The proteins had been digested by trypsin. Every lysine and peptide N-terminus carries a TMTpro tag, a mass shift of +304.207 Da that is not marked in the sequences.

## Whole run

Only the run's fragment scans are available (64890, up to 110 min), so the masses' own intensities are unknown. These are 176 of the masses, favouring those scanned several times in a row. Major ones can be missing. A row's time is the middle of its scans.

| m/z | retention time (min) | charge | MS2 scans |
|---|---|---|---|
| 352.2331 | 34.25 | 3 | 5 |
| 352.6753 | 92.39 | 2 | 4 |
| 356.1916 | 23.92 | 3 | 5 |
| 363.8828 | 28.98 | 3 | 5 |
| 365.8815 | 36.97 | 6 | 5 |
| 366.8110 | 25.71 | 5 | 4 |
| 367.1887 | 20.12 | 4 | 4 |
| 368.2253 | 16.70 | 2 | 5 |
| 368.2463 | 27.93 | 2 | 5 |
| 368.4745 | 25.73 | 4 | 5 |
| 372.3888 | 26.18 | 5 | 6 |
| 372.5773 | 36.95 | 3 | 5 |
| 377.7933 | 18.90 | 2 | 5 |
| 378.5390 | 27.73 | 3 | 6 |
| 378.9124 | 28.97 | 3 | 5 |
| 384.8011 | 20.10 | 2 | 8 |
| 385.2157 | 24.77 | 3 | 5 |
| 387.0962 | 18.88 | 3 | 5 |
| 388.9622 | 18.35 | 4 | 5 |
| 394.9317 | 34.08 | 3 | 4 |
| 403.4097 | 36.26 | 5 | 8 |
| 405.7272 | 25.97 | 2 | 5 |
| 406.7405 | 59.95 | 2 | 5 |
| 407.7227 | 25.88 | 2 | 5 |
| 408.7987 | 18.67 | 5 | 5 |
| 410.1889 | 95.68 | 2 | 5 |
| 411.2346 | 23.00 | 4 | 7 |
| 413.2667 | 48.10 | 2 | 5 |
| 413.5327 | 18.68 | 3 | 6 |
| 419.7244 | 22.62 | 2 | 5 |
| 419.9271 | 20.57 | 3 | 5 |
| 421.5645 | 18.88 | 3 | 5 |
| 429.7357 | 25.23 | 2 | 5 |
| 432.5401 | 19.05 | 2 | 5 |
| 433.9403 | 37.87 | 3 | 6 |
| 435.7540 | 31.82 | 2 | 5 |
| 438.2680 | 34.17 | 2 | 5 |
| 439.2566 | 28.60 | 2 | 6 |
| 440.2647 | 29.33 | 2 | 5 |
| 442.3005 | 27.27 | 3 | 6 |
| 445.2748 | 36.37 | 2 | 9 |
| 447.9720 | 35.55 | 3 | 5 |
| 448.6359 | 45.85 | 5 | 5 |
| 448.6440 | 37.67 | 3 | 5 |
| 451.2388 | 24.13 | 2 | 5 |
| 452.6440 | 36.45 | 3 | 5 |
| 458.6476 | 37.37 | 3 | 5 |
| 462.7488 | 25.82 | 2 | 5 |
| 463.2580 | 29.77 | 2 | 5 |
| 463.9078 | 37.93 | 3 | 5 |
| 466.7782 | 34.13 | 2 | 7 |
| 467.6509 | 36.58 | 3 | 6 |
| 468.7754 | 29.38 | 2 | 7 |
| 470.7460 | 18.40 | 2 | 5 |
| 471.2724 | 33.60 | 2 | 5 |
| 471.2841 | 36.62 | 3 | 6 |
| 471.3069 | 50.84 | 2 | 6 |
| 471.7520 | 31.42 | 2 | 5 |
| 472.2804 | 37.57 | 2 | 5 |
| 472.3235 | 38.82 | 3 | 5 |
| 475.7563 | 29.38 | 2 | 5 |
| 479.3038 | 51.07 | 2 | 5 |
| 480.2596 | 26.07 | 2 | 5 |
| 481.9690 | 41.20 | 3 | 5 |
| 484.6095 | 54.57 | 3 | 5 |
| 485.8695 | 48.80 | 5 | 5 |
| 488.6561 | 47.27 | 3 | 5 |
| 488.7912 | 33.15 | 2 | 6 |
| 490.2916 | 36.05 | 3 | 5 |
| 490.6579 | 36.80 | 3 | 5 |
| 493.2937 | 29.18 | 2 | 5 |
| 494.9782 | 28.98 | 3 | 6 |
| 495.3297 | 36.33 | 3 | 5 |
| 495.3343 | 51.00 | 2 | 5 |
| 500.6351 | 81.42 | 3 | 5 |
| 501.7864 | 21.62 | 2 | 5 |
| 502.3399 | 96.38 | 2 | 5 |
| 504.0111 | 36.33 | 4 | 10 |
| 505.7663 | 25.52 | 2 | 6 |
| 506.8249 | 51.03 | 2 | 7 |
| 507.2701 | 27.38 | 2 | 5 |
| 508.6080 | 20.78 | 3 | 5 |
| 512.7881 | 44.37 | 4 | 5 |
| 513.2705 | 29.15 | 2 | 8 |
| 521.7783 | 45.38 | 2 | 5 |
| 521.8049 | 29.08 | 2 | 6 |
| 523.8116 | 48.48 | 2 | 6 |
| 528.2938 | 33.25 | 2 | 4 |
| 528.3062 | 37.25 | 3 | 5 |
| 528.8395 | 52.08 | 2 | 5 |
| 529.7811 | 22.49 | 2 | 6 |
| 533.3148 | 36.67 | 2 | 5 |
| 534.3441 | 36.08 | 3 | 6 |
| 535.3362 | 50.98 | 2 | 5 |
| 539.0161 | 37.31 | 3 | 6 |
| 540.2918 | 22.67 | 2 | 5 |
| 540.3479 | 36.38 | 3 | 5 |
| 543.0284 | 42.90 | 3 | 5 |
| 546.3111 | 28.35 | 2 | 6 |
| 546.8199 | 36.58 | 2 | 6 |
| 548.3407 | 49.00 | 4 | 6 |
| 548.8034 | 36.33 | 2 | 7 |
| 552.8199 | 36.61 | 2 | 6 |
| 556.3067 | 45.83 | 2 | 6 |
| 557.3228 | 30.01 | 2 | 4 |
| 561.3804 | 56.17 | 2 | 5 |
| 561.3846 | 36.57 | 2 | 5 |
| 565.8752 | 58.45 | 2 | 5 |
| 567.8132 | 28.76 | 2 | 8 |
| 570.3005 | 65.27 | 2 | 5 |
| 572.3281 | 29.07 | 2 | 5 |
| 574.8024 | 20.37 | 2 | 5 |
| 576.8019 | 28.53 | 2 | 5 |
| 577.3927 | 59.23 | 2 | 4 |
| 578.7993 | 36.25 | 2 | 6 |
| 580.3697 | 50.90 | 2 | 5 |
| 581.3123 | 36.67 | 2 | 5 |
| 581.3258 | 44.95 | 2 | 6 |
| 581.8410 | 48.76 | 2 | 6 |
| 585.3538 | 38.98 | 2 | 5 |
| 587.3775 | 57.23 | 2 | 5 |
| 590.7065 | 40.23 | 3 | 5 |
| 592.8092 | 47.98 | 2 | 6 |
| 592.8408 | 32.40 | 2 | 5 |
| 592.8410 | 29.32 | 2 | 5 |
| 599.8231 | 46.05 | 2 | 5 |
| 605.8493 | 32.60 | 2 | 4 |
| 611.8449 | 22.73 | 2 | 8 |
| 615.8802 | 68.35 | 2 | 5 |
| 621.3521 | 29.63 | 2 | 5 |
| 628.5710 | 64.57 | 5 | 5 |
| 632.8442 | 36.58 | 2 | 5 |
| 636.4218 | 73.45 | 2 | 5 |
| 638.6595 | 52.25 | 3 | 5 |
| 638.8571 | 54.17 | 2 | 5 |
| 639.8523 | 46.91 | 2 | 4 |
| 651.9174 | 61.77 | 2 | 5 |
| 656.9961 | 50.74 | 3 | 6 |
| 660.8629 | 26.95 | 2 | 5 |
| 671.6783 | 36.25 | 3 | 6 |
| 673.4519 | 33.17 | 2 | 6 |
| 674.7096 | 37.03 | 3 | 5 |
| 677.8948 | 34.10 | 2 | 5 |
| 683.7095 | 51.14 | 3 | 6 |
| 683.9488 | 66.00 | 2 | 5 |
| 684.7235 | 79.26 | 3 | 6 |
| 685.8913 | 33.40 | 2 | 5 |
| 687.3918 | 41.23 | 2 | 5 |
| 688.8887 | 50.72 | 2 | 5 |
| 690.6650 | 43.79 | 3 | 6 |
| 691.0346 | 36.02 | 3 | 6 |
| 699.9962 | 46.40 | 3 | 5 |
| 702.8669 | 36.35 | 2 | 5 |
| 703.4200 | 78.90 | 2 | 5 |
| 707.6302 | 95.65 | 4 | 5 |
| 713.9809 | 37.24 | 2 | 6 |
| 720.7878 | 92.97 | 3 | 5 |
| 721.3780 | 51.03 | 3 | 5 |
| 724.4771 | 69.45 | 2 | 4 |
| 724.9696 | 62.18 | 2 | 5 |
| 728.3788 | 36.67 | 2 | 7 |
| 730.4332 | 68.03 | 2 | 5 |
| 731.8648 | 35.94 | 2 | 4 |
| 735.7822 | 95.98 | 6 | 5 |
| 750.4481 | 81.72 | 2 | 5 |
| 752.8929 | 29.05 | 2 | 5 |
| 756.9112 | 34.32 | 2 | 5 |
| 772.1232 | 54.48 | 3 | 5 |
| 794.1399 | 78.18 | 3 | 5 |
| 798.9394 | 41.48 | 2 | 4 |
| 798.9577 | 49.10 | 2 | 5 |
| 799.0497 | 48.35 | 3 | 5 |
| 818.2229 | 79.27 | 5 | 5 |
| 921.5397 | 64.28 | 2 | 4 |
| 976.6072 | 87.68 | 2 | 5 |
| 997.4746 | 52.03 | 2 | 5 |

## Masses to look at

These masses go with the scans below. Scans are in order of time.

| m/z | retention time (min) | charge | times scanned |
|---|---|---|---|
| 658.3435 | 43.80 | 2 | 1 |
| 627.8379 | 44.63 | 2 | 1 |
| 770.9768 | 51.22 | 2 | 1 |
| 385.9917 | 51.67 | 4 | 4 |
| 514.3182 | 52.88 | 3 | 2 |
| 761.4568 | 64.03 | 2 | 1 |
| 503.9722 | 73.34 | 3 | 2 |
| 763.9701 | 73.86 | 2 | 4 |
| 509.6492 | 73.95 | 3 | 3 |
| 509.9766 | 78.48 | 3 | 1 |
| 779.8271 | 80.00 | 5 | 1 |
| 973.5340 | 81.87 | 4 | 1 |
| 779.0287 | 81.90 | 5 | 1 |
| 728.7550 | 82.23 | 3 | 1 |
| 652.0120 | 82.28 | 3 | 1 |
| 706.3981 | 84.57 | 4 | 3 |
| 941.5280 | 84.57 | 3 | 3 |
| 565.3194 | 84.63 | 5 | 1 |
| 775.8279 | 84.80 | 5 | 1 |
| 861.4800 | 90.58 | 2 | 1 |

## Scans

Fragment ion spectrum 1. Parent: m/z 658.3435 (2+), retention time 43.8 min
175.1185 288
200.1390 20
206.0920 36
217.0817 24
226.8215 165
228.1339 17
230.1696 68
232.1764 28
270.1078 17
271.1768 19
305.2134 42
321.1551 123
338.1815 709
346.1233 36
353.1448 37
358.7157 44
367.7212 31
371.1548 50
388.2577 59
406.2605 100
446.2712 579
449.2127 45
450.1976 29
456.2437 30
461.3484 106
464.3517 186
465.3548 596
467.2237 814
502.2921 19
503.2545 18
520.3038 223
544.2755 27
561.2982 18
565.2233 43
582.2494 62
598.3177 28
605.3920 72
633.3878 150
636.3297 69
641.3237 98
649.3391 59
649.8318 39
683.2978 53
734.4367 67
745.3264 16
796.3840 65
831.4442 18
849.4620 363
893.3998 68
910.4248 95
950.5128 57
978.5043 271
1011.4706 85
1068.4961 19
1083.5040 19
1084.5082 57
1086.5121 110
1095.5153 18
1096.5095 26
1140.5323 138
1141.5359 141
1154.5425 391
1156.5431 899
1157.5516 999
What each peak is:
y1 175.12
y2 338.18
y3 467.22
y4 582.25
y5 683.30
y6 796.38
y7 910.42
b1 406.26
b2 520.30
b3 633.39
b4 734.44
b5 849.46
b6 978.50
y2-17 321.16
y3-18 449.21
y3-17 450.20
y4-17 565.22
y7-17 893.40
b2-18 502.29
b5-18 831.44
a3 605.39
a6 950.51
precursor-18^2 649.34
precursor-17^2 649.83
internal-NI-28 200.14
internal-TD 217.08
internal-NI 228.13
internal-TDE 346.12
whole tag 305.21
Best hit: TNITDEYR
ID confidence: almost certain

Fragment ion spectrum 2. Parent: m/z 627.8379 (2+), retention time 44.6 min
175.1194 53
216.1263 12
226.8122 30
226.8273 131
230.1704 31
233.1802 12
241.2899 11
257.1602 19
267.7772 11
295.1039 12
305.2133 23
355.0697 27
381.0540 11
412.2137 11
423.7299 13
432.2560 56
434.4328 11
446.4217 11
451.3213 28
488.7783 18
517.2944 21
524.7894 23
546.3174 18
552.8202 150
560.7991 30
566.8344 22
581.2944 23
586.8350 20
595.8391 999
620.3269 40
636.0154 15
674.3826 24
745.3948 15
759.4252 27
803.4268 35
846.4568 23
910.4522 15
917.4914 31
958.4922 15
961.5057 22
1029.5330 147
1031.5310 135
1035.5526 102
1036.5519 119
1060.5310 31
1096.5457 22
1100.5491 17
What each peak is:
y1 175.12
y4 432.26
y6 674.38
y7 803.43
b2 581.29
b5 910.45
y2-17 257.16
b2-64 517.29
b4-64 759.43
b5-64 846.46
b6-64 917.49
precursor-64^2 595.84
whole tag 305.21
Best hit: M(ox)ELESAVR
ID confidence: highly likely

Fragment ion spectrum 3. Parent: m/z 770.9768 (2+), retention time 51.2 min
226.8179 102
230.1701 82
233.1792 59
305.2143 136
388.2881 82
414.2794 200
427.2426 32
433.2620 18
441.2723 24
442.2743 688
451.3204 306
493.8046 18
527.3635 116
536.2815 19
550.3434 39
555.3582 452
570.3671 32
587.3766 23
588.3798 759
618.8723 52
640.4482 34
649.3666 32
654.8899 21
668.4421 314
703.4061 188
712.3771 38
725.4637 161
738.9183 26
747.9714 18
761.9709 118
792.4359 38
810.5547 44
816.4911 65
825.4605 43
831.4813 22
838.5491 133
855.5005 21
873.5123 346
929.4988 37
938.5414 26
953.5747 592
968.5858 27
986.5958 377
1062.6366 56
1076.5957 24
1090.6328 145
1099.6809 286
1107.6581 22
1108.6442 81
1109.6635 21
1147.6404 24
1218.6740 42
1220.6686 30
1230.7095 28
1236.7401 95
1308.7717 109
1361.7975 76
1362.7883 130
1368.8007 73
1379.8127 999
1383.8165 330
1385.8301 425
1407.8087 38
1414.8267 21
What each peak is:
y1 451.32
y2 588.38
y3 703.41
y4 816.49
y5 873.51
y6 986.60
y6^2 493.80
y7 1099.68
y7^2 550.34
b1 442.27
b2 555.36
b3 668.44
b4 725.46
b5 838.55
b6 953.57
b7 1090.63
y2-18 570.37
y5-18 855.50
y6-18 968.59
a1 414.28
a2 527.36
a3 640.45
a5 810.55
a7 1062.64
precursor-18^2 761.97
whole tag 305.21
Best hit: HILGLDHK
ID confidence: almost certain

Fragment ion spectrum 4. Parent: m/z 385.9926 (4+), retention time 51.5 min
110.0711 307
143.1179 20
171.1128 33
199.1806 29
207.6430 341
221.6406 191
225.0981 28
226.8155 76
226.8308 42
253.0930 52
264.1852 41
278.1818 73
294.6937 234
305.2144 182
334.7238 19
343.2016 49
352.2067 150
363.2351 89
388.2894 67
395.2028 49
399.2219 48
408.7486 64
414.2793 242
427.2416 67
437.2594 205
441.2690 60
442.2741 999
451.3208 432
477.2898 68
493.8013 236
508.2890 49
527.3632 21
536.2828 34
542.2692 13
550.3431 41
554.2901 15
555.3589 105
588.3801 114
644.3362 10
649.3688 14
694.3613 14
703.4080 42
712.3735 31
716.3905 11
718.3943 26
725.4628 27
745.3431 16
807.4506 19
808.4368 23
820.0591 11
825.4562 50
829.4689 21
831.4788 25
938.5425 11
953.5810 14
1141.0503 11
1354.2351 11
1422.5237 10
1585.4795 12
The same neutral mass as scan 3, at another charge and at about the same time. Shared peaks include scan 3's b2, b4, b6, y1, y2, y3, y6^2 and y7^2.
What each peak is:
y1 451.32
y2 588.38
y2^2 294.69
y3 703.41
y3^2 352.21
y4^2 408.75
y5^2 437.26
y6^2 493.80
y7^2 550.34
b1 442.27
b1^2 221.64
b2 555.36
b2^2 278.18
b3^2 334.72
b4 725.46
b4^2 363.24
b6 953.58
b6^2 477.29
y3-18^2 343.20
a1 414.28
a2 527.36
internal-LG-28 143.12
internal-LG 171.11
internal-DH-28 225.10
internal-DH 253.09
internal-LGLD 399.22
imm(H) 110.07
whole tag 305.21
Best hit: HILGLDHK
ID confidence: almost certain

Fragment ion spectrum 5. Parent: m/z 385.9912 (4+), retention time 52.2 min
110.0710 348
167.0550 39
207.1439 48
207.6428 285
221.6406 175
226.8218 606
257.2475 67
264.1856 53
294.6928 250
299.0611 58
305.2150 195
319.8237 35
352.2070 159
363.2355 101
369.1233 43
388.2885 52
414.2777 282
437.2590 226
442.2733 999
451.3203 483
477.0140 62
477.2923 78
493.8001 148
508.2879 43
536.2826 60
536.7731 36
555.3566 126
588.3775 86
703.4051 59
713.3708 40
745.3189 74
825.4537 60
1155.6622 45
The same neutral mass as scan 3, at another charge. Recurring here: that scan's b1, b2, y1, y2, y3 and y6^2.
What each peak is:
y1 451.32
y2 588.38
y2^2 294.69
y3 703.41
y3^2 352.21
y5^2 437.26
y6^2 493.80
b1 442.27
b1^2 221.64
b2 555.36
b4^2 363.24
b6^2 477.29
a1 414.28
imm(H) 110.07
whole tag 305.22
Best hit: HILGLDHK
ID confidence: almost certain

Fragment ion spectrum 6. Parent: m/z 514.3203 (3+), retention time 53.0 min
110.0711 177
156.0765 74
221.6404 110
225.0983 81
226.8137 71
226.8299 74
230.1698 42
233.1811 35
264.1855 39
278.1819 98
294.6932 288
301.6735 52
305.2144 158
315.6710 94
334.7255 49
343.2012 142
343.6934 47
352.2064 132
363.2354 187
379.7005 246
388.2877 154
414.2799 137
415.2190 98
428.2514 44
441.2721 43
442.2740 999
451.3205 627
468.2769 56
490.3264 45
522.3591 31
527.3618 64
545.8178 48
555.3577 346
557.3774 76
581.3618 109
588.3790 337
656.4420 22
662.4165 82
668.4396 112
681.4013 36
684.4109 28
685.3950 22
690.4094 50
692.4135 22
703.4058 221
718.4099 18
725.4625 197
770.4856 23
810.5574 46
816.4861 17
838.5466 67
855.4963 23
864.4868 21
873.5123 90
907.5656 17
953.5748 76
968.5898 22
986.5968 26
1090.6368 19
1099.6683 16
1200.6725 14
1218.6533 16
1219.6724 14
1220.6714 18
The same neutral mass as scan 3, at another charge, but 2 min later. Recurring here: scan 3's b6, b7, y1, y2, y3, y4, y5 and y6.
What each peak is:
y1 451.32
y2 588.38
y2^2 294.69
y3 703.41
y3^2 352.21
y4 816.49
y5 873.51
y6 986.60
b1 442.27
b1^2 221.64
b2 555.36
b2^2 278.18
b3 668.44
b3^2 334.73
b4 725.46
b4^2 363.24
b5 838.55
b6 953.57
b7 1090.64
b7^2 545.82
y3-18 685.40
y3-18^2 343.20
y3-17^2 343.69
y5-18 855.50
y5-18^2 428.25
y6-18 968.59
a1 414.28
a2 527.36
a5 810.56
imm(H) 110.07
whole tag 305.21
Best hit: HILGLDHK
ID confidence: almost certain

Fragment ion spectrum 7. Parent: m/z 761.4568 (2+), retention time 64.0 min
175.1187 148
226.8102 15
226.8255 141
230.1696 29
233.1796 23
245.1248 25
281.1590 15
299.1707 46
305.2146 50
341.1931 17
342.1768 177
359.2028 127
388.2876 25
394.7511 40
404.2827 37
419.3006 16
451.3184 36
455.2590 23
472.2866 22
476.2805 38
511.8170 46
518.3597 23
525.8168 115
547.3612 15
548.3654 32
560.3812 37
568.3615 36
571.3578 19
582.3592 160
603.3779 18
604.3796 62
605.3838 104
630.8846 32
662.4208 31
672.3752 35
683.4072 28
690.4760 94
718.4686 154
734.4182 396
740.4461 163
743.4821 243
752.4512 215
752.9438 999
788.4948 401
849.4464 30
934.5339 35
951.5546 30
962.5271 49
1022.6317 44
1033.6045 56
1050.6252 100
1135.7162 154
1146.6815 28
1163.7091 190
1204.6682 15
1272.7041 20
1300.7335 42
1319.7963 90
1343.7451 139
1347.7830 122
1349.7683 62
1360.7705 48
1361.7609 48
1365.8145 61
What each peak is:
y1 175.12
y3 359.20
y4 472.29
y5 571.36
y6 734.42
y7 849.45
y8 962.53
b1 404.28
b2 560.38
b4 788.49
b5 951.55
b5^2 476.28
b6 1050.63
b6^2 525.82
b7 1163.71
b7^2 582.36
b8^2 630.88
b9 1347.78
y2-17 245.12
y3-18 341.19
y3-17 342.18
y4-17 455.26
b5-17 934.53
b6-17 1033.60
b7-17 1146.68
a6 1022.63
a7 1135.72
a9 1319.80
precursor-18^2 752.45
precursor-17^2 752.94
whole tag 305.21
Best hit: VRLDYVIPSR
ID confidence: almost certain

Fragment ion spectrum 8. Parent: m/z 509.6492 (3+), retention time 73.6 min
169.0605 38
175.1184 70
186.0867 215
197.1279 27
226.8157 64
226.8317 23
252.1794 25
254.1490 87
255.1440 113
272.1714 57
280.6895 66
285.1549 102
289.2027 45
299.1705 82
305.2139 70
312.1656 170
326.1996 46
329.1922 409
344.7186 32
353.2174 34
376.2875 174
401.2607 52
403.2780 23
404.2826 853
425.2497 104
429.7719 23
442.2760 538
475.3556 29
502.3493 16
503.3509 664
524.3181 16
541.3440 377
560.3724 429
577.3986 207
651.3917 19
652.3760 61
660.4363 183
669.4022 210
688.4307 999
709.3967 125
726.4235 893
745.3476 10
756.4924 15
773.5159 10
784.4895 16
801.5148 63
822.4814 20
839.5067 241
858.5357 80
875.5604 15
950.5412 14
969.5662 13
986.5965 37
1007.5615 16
What each peak is:
y1 175.12
y2 272.17
y3 329.19
y4 442.28
y5 541.34
y6 669.40
y7 726.42
y8 839.51
b1 404.28
b2 503.35
b3 560.37
b4 688.43
b5 801.51
b6 858.54
b7 986.60
y2-17 255.14
y3-17 312.17
y4-17 425.25
y5-17 524.32
y6-17 652.38
y7-17 709.40
y8-17 822.48
y9-17 950.54
y10-17 1007.56
b5-17 784.49
b7-17 969.57
a1 376.29
a2 475.36
a4 660.44
a5 773.52
internal-GQ 186.09
internal-VGQ 285.15
internal-GQL 299.17
whole tag 305.21
Best hit: VVGQLGQVLGPR
ID confidence: almost certain

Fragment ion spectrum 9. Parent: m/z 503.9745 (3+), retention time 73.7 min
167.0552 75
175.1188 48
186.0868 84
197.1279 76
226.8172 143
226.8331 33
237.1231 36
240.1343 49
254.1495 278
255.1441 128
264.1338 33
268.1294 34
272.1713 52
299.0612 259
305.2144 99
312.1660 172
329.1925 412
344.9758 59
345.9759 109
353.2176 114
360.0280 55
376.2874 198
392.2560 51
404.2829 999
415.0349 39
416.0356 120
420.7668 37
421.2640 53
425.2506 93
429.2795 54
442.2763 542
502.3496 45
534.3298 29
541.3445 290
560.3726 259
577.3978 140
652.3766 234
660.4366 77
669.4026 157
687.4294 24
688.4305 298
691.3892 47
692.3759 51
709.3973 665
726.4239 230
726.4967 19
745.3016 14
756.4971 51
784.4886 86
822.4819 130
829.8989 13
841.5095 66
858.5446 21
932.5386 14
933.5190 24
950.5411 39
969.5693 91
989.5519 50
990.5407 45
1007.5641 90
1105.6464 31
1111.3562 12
What each peak is: nothing assigned
Best hit: not identified

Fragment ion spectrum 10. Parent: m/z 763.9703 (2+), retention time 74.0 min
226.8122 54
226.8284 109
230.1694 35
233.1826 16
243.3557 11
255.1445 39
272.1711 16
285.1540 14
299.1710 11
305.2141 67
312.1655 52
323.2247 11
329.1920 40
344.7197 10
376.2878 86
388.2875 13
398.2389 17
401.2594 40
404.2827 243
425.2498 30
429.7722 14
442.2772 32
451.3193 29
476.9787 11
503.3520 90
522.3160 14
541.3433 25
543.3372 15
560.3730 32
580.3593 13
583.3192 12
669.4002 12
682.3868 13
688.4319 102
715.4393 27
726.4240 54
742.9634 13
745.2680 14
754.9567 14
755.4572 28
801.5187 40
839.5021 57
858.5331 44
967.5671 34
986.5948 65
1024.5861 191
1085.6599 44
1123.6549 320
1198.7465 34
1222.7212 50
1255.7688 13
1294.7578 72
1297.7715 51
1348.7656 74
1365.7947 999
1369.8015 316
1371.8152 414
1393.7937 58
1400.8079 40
The same neutral mass as scan 8, at another charge and at about the same time. The peaks in common include scan 8's b7, y2, y3, y4, y5, y6, y7 and y8.
What each peak is:
y2 272.17
y3 329.19
y4 442.28
y5 541.34
y6 669.40
y7 726.42
y8 839.50
y9 967.57
y10 1024.59
y11 1123.65
b1 404.28
b2 503.35
b3 560.37
b4 688.43
b5 801.52
b6 858.53
b7 986.59
b8 1085.66
b9 1198.75
b10 1255.77
y2-17 255.14
y3-17 312.17
y4-17 425.25
a1 376.29
precursor-18^2 754.96
precursor-17^2 755.46
internal-VGQ 285.15
internal-GQL 299.17
internal-VGQL 398.24
whole tag 305.21
Best hit: VVGQLGQVLGPR
ID confidence: almost certain

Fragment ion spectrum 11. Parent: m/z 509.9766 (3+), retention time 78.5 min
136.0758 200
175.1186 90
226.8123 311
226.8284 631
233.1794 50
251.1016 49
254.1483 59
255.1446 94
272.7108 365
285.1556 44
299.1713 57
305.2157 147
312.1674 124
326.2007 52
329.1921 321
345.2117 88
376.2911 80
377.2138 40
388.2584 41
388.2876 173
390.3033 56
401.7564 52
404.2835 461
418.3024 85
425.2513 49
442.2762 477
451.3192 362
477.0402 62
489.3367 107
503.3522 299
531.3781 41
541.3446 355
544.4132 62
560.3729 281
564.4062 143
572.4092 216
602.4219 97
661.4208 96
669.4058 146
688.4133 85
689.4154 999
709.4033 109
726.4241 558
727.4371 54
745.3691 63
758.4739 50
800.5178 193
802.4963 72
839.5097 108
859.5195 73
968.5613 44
Against scan 10, this peptide measures about 0.98 Da heavier. Recurring here: scan 10's b2, b3, y3, y4, y5, y6, y7 and y8. Moved by the same mass: that scan's b4 to 689.42, b5 to 802.50, b6 to 859.52.
What each peak is:
y1 175.12
y3 329.19
y4 442.28
y5 541.34
y6 669.41
y7 726.42
y8 839.51
b1 404.28
b2 503.35
b3 560.37
b4 689.42
b5 802.50
b6 859.52
y2-17 255.14
y3-17 312.17
y4-17 425.25
y7-17 709.40
a1 376.29
a4 661.42
internal-GQV 285.16
internal-LGQ 299.17
whole tag 305.22
Best hit: VVGQ(deam)LGQVLGPR
ID confidence: almost certain

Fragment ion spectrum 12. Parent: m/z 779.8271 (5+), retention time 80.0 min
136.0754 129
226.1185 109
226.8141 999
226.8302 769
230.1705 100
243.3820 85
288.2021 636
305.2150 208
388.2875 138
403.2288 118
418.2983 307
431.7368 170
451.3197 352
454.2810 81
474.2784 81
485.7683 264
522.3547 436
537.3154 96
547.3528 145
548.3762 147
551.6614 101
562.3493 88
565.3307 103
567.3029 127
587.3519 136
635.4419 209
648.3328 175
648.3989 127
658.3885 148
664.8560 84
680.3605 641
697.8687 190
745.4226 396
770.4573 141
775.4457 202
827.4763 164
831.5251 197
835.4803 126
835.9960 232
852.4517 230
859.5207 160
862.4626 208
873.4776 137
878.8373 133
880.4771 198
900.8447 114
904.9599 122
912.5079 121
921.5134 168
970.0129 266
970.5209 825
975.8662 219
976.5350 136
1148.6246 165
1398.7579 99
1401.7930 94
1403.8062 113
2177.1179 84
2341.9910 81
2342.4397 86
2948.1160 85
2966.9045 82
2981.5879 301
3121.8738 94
What each peak is:
y2 288.20
y3 403.23
y5 587.35
y6 658.39
y7 745.42
y8 873.48
y9 970.52
y9^2 485.77
y10^2 567.30
y14^2 970.01
b1 418.30
b2 565.33
b3 680.36
b5 880.48
b8^2 770.46
b9^2 827.48
b13^3 835.48
b15^3 921.51
b16^3 975.87
b5-18 862.46
internal-PQ 226.12
internal-NK 547.35
internal-KE 562.35
imm(Y) 136.08
whole tag 305.22
Best hit: LM(ox)DLSINKNW(kyn)IDKEEYPQSAAIDLR
ID confidence: highly likely

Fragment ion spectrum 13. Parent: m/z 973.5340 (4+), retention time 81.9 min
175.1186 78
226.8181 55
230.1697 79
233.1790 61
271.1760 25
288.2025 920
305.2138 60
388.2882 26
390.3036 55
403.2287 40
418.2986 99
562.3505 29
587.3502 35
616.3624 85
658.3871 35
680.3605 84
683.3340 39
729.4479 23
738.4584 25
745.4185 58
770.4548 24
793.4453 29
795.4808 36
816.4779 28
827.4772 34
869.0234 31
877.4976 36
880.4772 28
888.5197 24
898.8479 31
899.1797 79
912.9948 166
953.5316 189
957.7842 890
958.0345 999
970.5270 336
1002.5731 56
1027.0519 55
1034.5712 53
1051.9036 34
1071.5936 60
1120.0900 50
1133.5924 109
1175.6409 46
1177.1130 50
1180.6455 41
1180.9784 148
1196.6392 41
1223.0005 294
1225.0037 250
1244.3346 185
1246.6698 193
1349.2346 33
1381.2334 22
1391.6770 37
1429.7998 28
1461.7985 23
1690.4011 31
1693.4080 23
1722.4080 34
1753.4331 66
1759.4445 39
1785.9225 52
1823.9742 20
Compared with scan 12, the neutral mass is about 3.99 Da lighter. The peaks in common include scan 12's b8^2, b9^2, y2, y3, y5, y6, y7 and y9.
What each peak is:
y1 175.12
y2 288.20
y3 403.23
y5 587.35
y6 658.39
y7 745.42
y9 970.53
y10 1133.59
y12 1391.68
y13 1823.97
b1 418.30
b3 680.36
b4 793.45
b5 880.48
b8^2 770.45
b9^2 827.48
b12^2 1034.57
y2-17 271.18
b3-64 616.36
b4-64 729.45
b5-64 816.48
a1 390.30
whole tag 305.21
Best hit: LM(ox)DLSINKNWIDKEEYPQSAAIDLR
ID confidence: almost certain

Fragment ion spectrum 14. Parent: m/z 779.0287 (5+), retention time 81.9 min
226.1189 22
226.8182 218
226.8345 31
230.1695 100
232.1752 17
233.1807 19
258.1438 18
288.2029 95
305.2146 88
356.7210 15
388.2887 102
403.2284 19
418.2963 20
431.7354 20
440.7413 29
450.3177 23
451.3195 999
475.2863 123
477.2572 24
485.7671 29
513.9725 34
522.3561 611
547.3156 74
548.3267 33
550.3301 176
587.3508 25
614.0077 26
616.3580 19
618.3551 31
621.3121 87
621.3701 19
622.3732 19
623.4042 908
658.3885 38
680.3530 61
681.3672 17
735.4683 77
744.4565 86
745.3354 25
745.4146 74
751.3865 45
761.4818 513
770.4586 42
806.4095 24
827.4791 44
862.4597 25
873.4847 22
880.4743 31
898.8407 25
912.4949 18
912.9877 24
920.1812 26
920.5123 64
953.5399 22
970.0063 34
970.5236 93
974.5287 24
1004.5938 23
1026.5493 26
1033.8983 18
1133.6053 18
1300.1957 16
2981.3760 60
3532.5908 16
The same neutral mass as scan 13, at another charge and at about the same time. Recurring here: that scan's b9^2, y2, y3, y5, y6, y7, y9 and y10.
What each peak is:
y2 288.20
y3 403.23
y5 587.35
y6 658.39
y7 745.41
y8 873.48
y9 970.52
y9^2 485.77
y10 1133.61
y13^2 912.49
y14^2 970.01
y15^2 1026.55
b1 418.30
b3 680.35
b5 880.47
b8^2 770.46
b9^2 827.48
b10^2 920.51
b15^3 920.18
b16^3 974.53
y9-17^2 477.26
b2-18 547.32
b3-64 616.36
b5-18 862.46
whole tag 305.21
Best hit: LM(ox)DLSINKNWIDKEEYPQSAAIDLR
ID confidence: almost certain

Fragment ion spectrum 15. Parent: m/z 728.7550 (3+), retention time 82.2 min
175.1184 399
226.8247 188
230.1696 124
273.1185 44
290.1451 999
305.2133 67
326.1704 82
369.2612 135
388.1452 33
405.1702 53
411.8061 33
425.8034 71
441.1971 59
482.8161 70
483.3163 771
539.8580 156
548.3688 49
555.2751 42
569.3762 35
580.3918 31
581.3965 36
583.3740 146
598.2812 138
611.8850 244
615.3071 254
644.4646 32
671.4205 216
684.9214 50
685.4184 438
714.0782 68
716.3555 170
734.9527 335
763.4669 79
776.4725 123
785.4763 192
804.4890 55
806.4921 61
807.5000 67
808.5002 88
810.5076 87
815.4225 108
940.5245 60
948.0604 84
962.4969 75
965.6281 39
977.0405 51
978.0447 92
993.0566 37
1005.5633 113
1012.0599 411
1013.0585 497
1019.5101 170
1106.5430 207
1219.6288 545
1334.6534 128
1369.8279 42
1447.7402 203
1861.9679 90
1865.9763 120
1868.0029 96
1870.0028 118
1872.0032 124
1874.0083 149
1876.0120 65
What each peak is:
y1 175.12
y2 290.15
y3 405.17
y5 615.31
y6 716.36
y7 815.42
y8 962.50
y9 1019.51
y10 1106.54
y11 1219.63
y12 1334.65
y13 1447.74
b1^2 369.26
b2^2 425.80
b3 965.63
b3^2 483.32
b4^2 539.86
b5^2 583.37
b6^2 611.89
b7 1369.83
b7^2 685.42
b8^2 734.95
b9^2 785.48
b12^2 948.06
b13^2 1005.56
y2-17 273.12
y3-17 388.15
y5-17 598.28
b9-18^2 776.47
internal-PLD 326.17
internal-PLDD 441.20
whole tag 305.21
Best hit: KLDLSGFVTPLDDR
ID confidence: almost certain

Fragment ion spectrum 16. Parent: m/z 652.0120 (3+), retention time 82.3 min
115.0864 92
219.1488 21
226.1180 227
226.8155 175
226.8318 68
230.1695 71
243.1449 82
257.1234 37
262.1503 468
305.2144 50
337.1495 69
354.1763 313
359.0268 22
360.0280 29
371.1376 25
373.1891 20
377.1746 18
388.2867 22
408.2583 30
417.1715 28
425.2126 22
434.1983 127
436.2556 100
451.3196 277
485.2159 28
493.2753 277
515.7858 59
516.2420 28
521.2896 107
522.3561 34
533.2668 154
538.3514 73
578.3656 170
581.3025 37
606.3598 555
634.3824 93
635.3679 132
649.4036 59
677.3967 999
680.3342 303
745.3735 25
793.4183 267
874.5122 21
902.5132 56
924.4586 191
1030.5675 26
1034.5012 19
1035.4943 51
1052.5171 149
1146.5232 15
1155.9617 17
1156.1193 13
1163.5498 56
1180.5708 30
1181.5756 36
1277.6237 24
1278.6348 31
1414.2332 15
What each peak is:
y2 262.15
y3 377.17
y4 434.20
y5 533.27
y6 680.33
y7 793.42
y8 924.46
y9 1052.52
y10 1180.57
y11 1277.62
b1 436.26
b2 493.28
b3 606.36
b4 677.40
b6 902.51
b7 1030.57
y4-17 417.17
y5-17 516.24
y9-18 1034.50
y9-17 1035.49
y10-17 1163.55
a1 408.26
a3 578.37
a4 649.40
a6 874.51
internal-PQ 226.12
internal-QQ 257.12
internal-PQQ 354.18
internal-QML 373.19
internal-APQQ 425.21
internal-PQQM 485.22
internal-PQQMLF 745.37
whole tag 305.21
y10 M+1 1181.58
y11 M+1 1278.63
Best hit: MGIAPQQMLFVGDSR
ID confidence: almost certain

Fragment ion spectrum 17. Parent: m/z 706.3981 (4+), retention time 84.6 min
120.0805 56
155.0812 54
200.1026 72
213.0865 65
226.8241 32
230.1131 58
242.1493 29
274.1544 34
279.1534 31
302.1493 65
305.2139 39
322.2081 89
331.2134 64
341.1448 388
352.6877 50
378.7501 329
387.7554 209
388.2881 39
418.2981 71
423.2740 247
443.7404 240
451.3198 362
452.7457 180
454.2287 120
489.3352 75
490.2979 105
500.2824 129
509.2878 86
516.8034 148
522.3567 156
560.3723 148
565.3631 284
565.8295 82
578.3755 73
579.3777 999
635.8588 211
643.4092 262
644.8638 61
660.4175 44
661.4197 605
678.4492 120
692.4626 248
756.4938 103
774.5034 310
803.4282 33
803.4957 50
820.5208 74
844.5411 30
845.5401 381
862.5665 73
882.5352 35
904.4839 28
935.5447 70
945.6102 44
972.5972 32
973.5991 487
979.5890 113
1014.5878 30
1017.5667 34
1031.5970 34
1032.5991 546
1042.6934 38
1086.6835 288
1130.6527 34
What each peak is:
y1 451.32
y2 565.36
y3 678.45
y5 882.54
y6 979.59
y6^2 490.30
b2^2 279.15
b3^2 352.69
b5 904.48
b5^2 452.75
b6 1017.57
b6^2 509.29
b7 1130.65
b7^2 565.83
b9^2 644.86
y3-17 661.42
y3-17^2 331.21
b5-18^2 443.74
b6-18^2 500.28
b9-18^2 635.86
internal-PGF 302.15
imm(F) 120.08
whole tag 305.21
Best hit: N(deam)HFVTILGTIQGEQPGFINK
ID confidence: highly likely

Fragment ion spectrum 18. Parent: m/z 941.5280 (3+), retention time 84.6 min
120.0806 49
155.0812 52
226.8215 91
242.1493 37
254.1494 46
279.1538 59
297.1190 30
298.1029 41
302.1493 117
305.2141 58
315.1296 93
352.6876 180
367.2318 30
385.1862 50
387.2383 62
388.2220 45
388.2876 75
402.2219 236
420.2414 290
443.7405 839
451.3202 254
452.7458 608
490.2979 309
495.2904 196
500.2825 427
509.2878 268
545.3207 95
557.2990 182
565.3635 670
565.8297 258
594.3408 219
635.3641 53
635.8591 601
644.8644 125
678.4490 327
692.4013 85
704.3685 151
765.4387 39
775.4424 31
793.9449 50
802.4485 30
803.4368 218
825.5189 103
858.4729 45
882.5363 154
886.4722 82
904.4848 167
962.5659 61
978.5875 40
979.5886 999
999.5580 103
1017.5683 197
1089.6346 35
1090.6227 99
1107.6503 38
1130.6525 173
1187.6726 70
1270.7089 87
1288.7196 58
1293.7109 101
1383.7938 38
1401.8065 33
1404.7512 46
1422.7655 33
Same neutral mass as scan 17, in a different charge state and at about the same time. Recurring here: scan 17's b7^2, b9^2, y1, y2, y3, y5, y6 and y6^2.
What each peak is:
y1 451.32
y2 565.36
y3 678.45
y4 825.52
y5 882.54
y6 979.59
y6^2 490.30
y7 1107.65
y9 1293.71
b1 420.24
b2 557.30
b2^2 279.15
b3 704.37
b3^2 352.69
b4 803.44
b4^2 402.22
b5 904.48
b5^2 452.75
b6 1017.57
b6^2 509.29
b7 1130.65
b7^2 565.83
b8 1187.67
b8^2 594.34
b9 1288.72
b9^2 644.86
b10 1401.81
b11^2 765.44
b12^2 793.94
b13^2 858.47
y6-17 962.57
y7-17 1090.62
y10-17 1404.75
b5-18 886.47
b5-18^2 443.74
b6-18 999.56
b6-18^2 500.28
b9-18 1270.71
b9-18^2 635.86
b10-18 1383.79
b10-18^2 692.40
a4 775.44
internal-PG 155.08
internal-IQ 242.15
internal-QGE-18 297.12
internal-PGF 302.15
internal-QGE 315.13
imm(F) 120.08
whole tag 305.21
Best hit: N(deam)HFVTILGTIQGEQPGFINK
ID confidence: almost certain

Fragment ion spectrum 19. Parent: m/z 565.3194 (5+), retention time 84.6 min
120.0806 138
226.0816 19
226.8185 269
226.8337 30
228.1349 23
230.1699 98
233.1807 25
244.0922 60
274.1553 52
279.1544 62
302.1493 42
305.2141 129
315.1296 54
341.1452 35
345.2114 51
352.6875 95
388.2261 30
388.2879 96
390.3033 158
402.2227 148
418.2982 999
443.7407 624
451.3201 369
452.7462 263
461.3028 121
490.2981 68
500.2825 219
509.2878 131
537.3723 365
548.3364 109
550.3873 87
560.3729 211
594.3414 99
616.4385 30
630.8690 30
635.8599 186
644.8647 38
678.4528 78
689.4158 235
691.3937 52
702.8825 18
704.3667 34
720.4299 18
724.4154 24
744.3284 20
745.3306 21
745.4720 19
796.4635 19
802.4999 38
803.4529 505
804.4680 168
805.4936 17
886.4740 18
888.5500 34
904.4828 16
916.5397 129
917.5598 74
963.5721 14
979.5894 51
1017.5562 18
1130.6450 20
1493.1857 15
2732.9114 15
The same neutral mass as scan 18, at another charge and at about the same time. Recurring here: that scan's b6^2, b7, b8^2, b9^2, y1, y3, y6 and y6^2.
What each peak is:
y1 451.32
y3 678.45
y6 979.59
y6^2 490.30
b2^2 279.15
b3 704.37
b3^2 352.69
b4^2 402.22
b5 904.48
b5^2 452.75
b6^2 509.29
b7 1130.65
b8^2 594.34
b9^2 644.86
y2-17 548.34
y10-17^2 702.88
b5-18 886.47
b5-18^2 443.74
b6-18^2 500.28
b9-18^2 635.86
internal-IN 228.13
internal-PGF 302.15
internal-QGE 315.13
imm(F) 120.08
whole tag 305.21
Best hit: N(deam)HFVTILGTIQGEQPGFINK
ID confidence: highly likely

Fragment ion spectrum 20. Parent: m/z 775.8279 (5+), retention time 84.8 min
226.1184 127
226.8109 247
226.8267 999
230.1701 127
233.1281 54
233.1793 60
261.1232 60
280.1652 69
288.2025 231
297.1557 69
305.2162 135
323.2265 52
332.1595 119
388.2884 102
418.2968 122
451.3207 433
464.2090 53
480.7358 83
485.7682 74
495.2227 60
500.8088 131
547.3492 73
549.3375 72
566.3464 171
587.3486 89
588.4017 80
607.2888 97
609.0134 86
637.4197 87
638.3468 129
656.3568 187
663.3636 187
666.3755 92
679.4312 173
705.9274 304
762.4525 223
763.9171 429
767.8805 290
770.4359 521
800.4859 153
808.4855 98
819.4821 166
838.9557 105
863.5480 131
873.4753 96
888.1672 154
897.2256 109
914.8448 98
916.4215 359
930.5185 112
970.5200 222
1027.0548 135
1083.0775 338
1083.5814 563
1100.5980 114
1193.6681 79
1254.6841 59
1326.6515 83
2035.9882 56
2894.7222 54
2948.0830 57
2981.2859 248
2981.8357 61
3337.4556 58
Compared with scan 13, this peptide measures about 16.00 Da lighter. The peaks in common include that scan's b1, y2, y5 and y9. Shifted by that mass, divided by the ion's charge: scan 13's b8^2 to 762.45, b9^2 to 819.48.
What each peak is:
y2 288.20
y5 587.35
y8 873.48
y9 970.52
y9^2 485.77
b1 418.30
b2 549.34
b8^2 762.45
b9^2 819.48
b15^3 914.84
Best hit: LMDLSINKNWIDKEEYPQSAAIDLR
ID confidence: highly likely

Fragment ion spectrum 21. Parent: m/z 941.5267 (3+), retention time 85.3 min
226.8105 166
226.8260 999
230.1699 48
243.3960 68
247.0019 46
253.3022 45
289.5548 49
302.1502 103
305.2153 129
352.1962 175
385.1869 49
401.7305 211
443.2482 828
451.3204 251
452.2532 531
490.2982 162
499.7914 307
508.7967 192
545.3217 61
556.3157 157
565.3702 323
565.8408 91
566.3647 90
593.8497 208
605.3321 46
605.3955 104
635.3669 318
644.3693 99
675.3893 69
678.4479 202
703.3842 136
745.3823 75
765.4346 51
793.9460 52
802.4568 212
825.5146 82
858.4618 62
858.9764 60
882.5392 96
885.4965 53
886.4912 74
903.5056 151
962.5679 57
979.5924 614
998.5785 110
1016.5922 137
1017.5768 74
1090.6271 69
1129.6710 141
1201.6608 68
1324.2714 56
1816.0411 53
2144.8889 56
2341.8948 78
The same neutral mass as scan 19, at another charge. A modification may sit on another residue here, which would move the fragments between the two sites. Recurring here: that scan's y1, y3, y6 and y6^2.
What each peak is:
y1 451.32
y2 565.37
y3 678.45
y4 825.51
y5 882.54
y6 979.59
y6^2 490.30
b2 556.32
b3 703.38
b3^2 352.20
b4 802.46
b4^2 401.73
b5 903.51
b5^2 452.25
b6 1016.59
b6^2 508.80
b7 1129.67
b8^2 593.85
b9^2 644.37
b11^2 765.43
b12^2 793.95
b13^2 858.46
y6-17 962.57
y7-17 1090.63
b5-18 885.50
b5-18^2 443.25
b6-18 998.58
b6-18^2 499.79
b9-18^2 635.37
a3 675.39
internal-PGF 302.15
whole tag 305.22
Best hit: NHFVTILGTIQ(deam)GEQPGFINK
ID confidence: highly likely

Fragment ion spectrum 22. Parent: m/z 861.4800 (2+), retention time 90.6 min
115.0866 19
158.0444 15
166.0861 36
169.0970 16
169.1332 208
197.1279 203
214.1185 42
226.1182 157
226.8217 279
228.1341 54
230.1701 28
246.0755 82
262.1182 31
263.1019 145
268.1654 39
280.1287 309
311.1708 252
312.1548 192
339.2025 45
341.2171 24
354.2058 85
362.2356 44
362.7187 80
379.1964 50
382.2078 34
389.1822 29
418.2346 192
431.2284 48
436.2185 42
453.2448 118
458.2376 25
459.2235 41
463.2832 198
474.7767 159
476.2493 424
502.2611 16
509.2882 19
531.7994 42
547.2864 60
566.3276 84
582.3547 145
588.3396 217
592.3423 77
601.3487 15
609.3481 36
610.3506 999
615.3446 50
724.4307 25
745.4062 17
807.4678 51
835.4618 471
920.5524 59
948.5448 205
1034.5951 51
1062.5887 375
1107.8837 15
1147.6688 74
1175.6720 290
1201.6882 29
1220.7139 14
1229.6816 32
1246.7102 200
What each peak is:
y1 166.09
y2 280.13
y3 379.20
y4 476.25
y5 547.29
b1 362.24
b2 463.28
b3 610.35
b5 835.46
b6 948.54
b7 1062.59
b8 1175.67
b9 1246.71
y2-18 262.12
y2-17 263.10
y4-18 458.24
y4-17 459.22
b3-18 592.34
b9-17 1229.68
a3 582.35
a5 807.47
a6 920.55
a7 1034.60
internal-AP 169.10
internal-PV-28 169.13
internal-PV 197.13
internal-VN 214.12
internal-PQ 226.12
internal-LN 228.13
internal-APV 268.17
internal-PVN 311.17
internal-PQL 339.20
internal-LNL 341.22
internal-APVN 382.21
internal-PQLN 453.24
internal-PQLNL 566.33
Best hit: GTFPQLNLAPVNF
ID confidence: almost certain

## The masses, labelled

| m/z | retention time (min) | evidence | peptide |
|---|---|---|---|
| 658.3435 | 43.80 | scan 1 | TNITDEYR |
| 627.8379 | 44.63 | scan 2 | M(ox)ELESAVR |
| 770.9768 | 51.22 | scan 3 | HILGLDHK |
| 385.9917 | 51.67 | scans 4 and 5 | HILGLDHK |
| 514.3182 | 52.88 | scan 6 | HILGLDHK |
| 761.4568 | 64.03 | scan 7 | VRLDYVIPSR |
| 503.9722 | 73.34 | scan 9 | no label |
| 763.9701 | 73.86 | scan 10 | VVGQLGQVLGPR |
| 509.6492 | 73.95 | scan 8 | VVGQLGQVLGPR |
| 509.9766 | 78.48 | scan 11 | VVGQ(deam)LGQVLGPR |
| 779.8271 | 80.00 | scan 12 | LM(ox)DLSINKNW(kyn)IDKEEYPQSAAIDLR |
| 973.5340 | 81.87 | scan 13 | LM(ox)DLSINKNWIDKEEYPQSAAIDLR |
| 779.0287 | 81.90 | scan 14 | LM(ox)DLSINKNWIDKEEYPQSAAIDLR |
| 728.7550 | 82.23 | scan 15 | KLDLSGFVTPLDDR |
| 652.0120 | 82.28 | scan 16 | MGIAPQQMLFVGDSR |
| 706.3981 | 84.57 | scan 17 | N(deam)HFVTILGTIQGEQPGFINK |
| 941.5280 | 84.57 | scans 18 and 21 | N(deam)HFVTILGTIQGEQPGFINK |
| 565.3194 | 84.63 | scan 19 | N(deam)HFVTILGTIQGEQPGFINK |
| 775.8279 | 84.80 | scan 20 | LMDLSINKNWIDKEEYPQSAAIDLR |
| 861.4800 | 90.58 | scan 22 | GTFPQLNLAPVNF |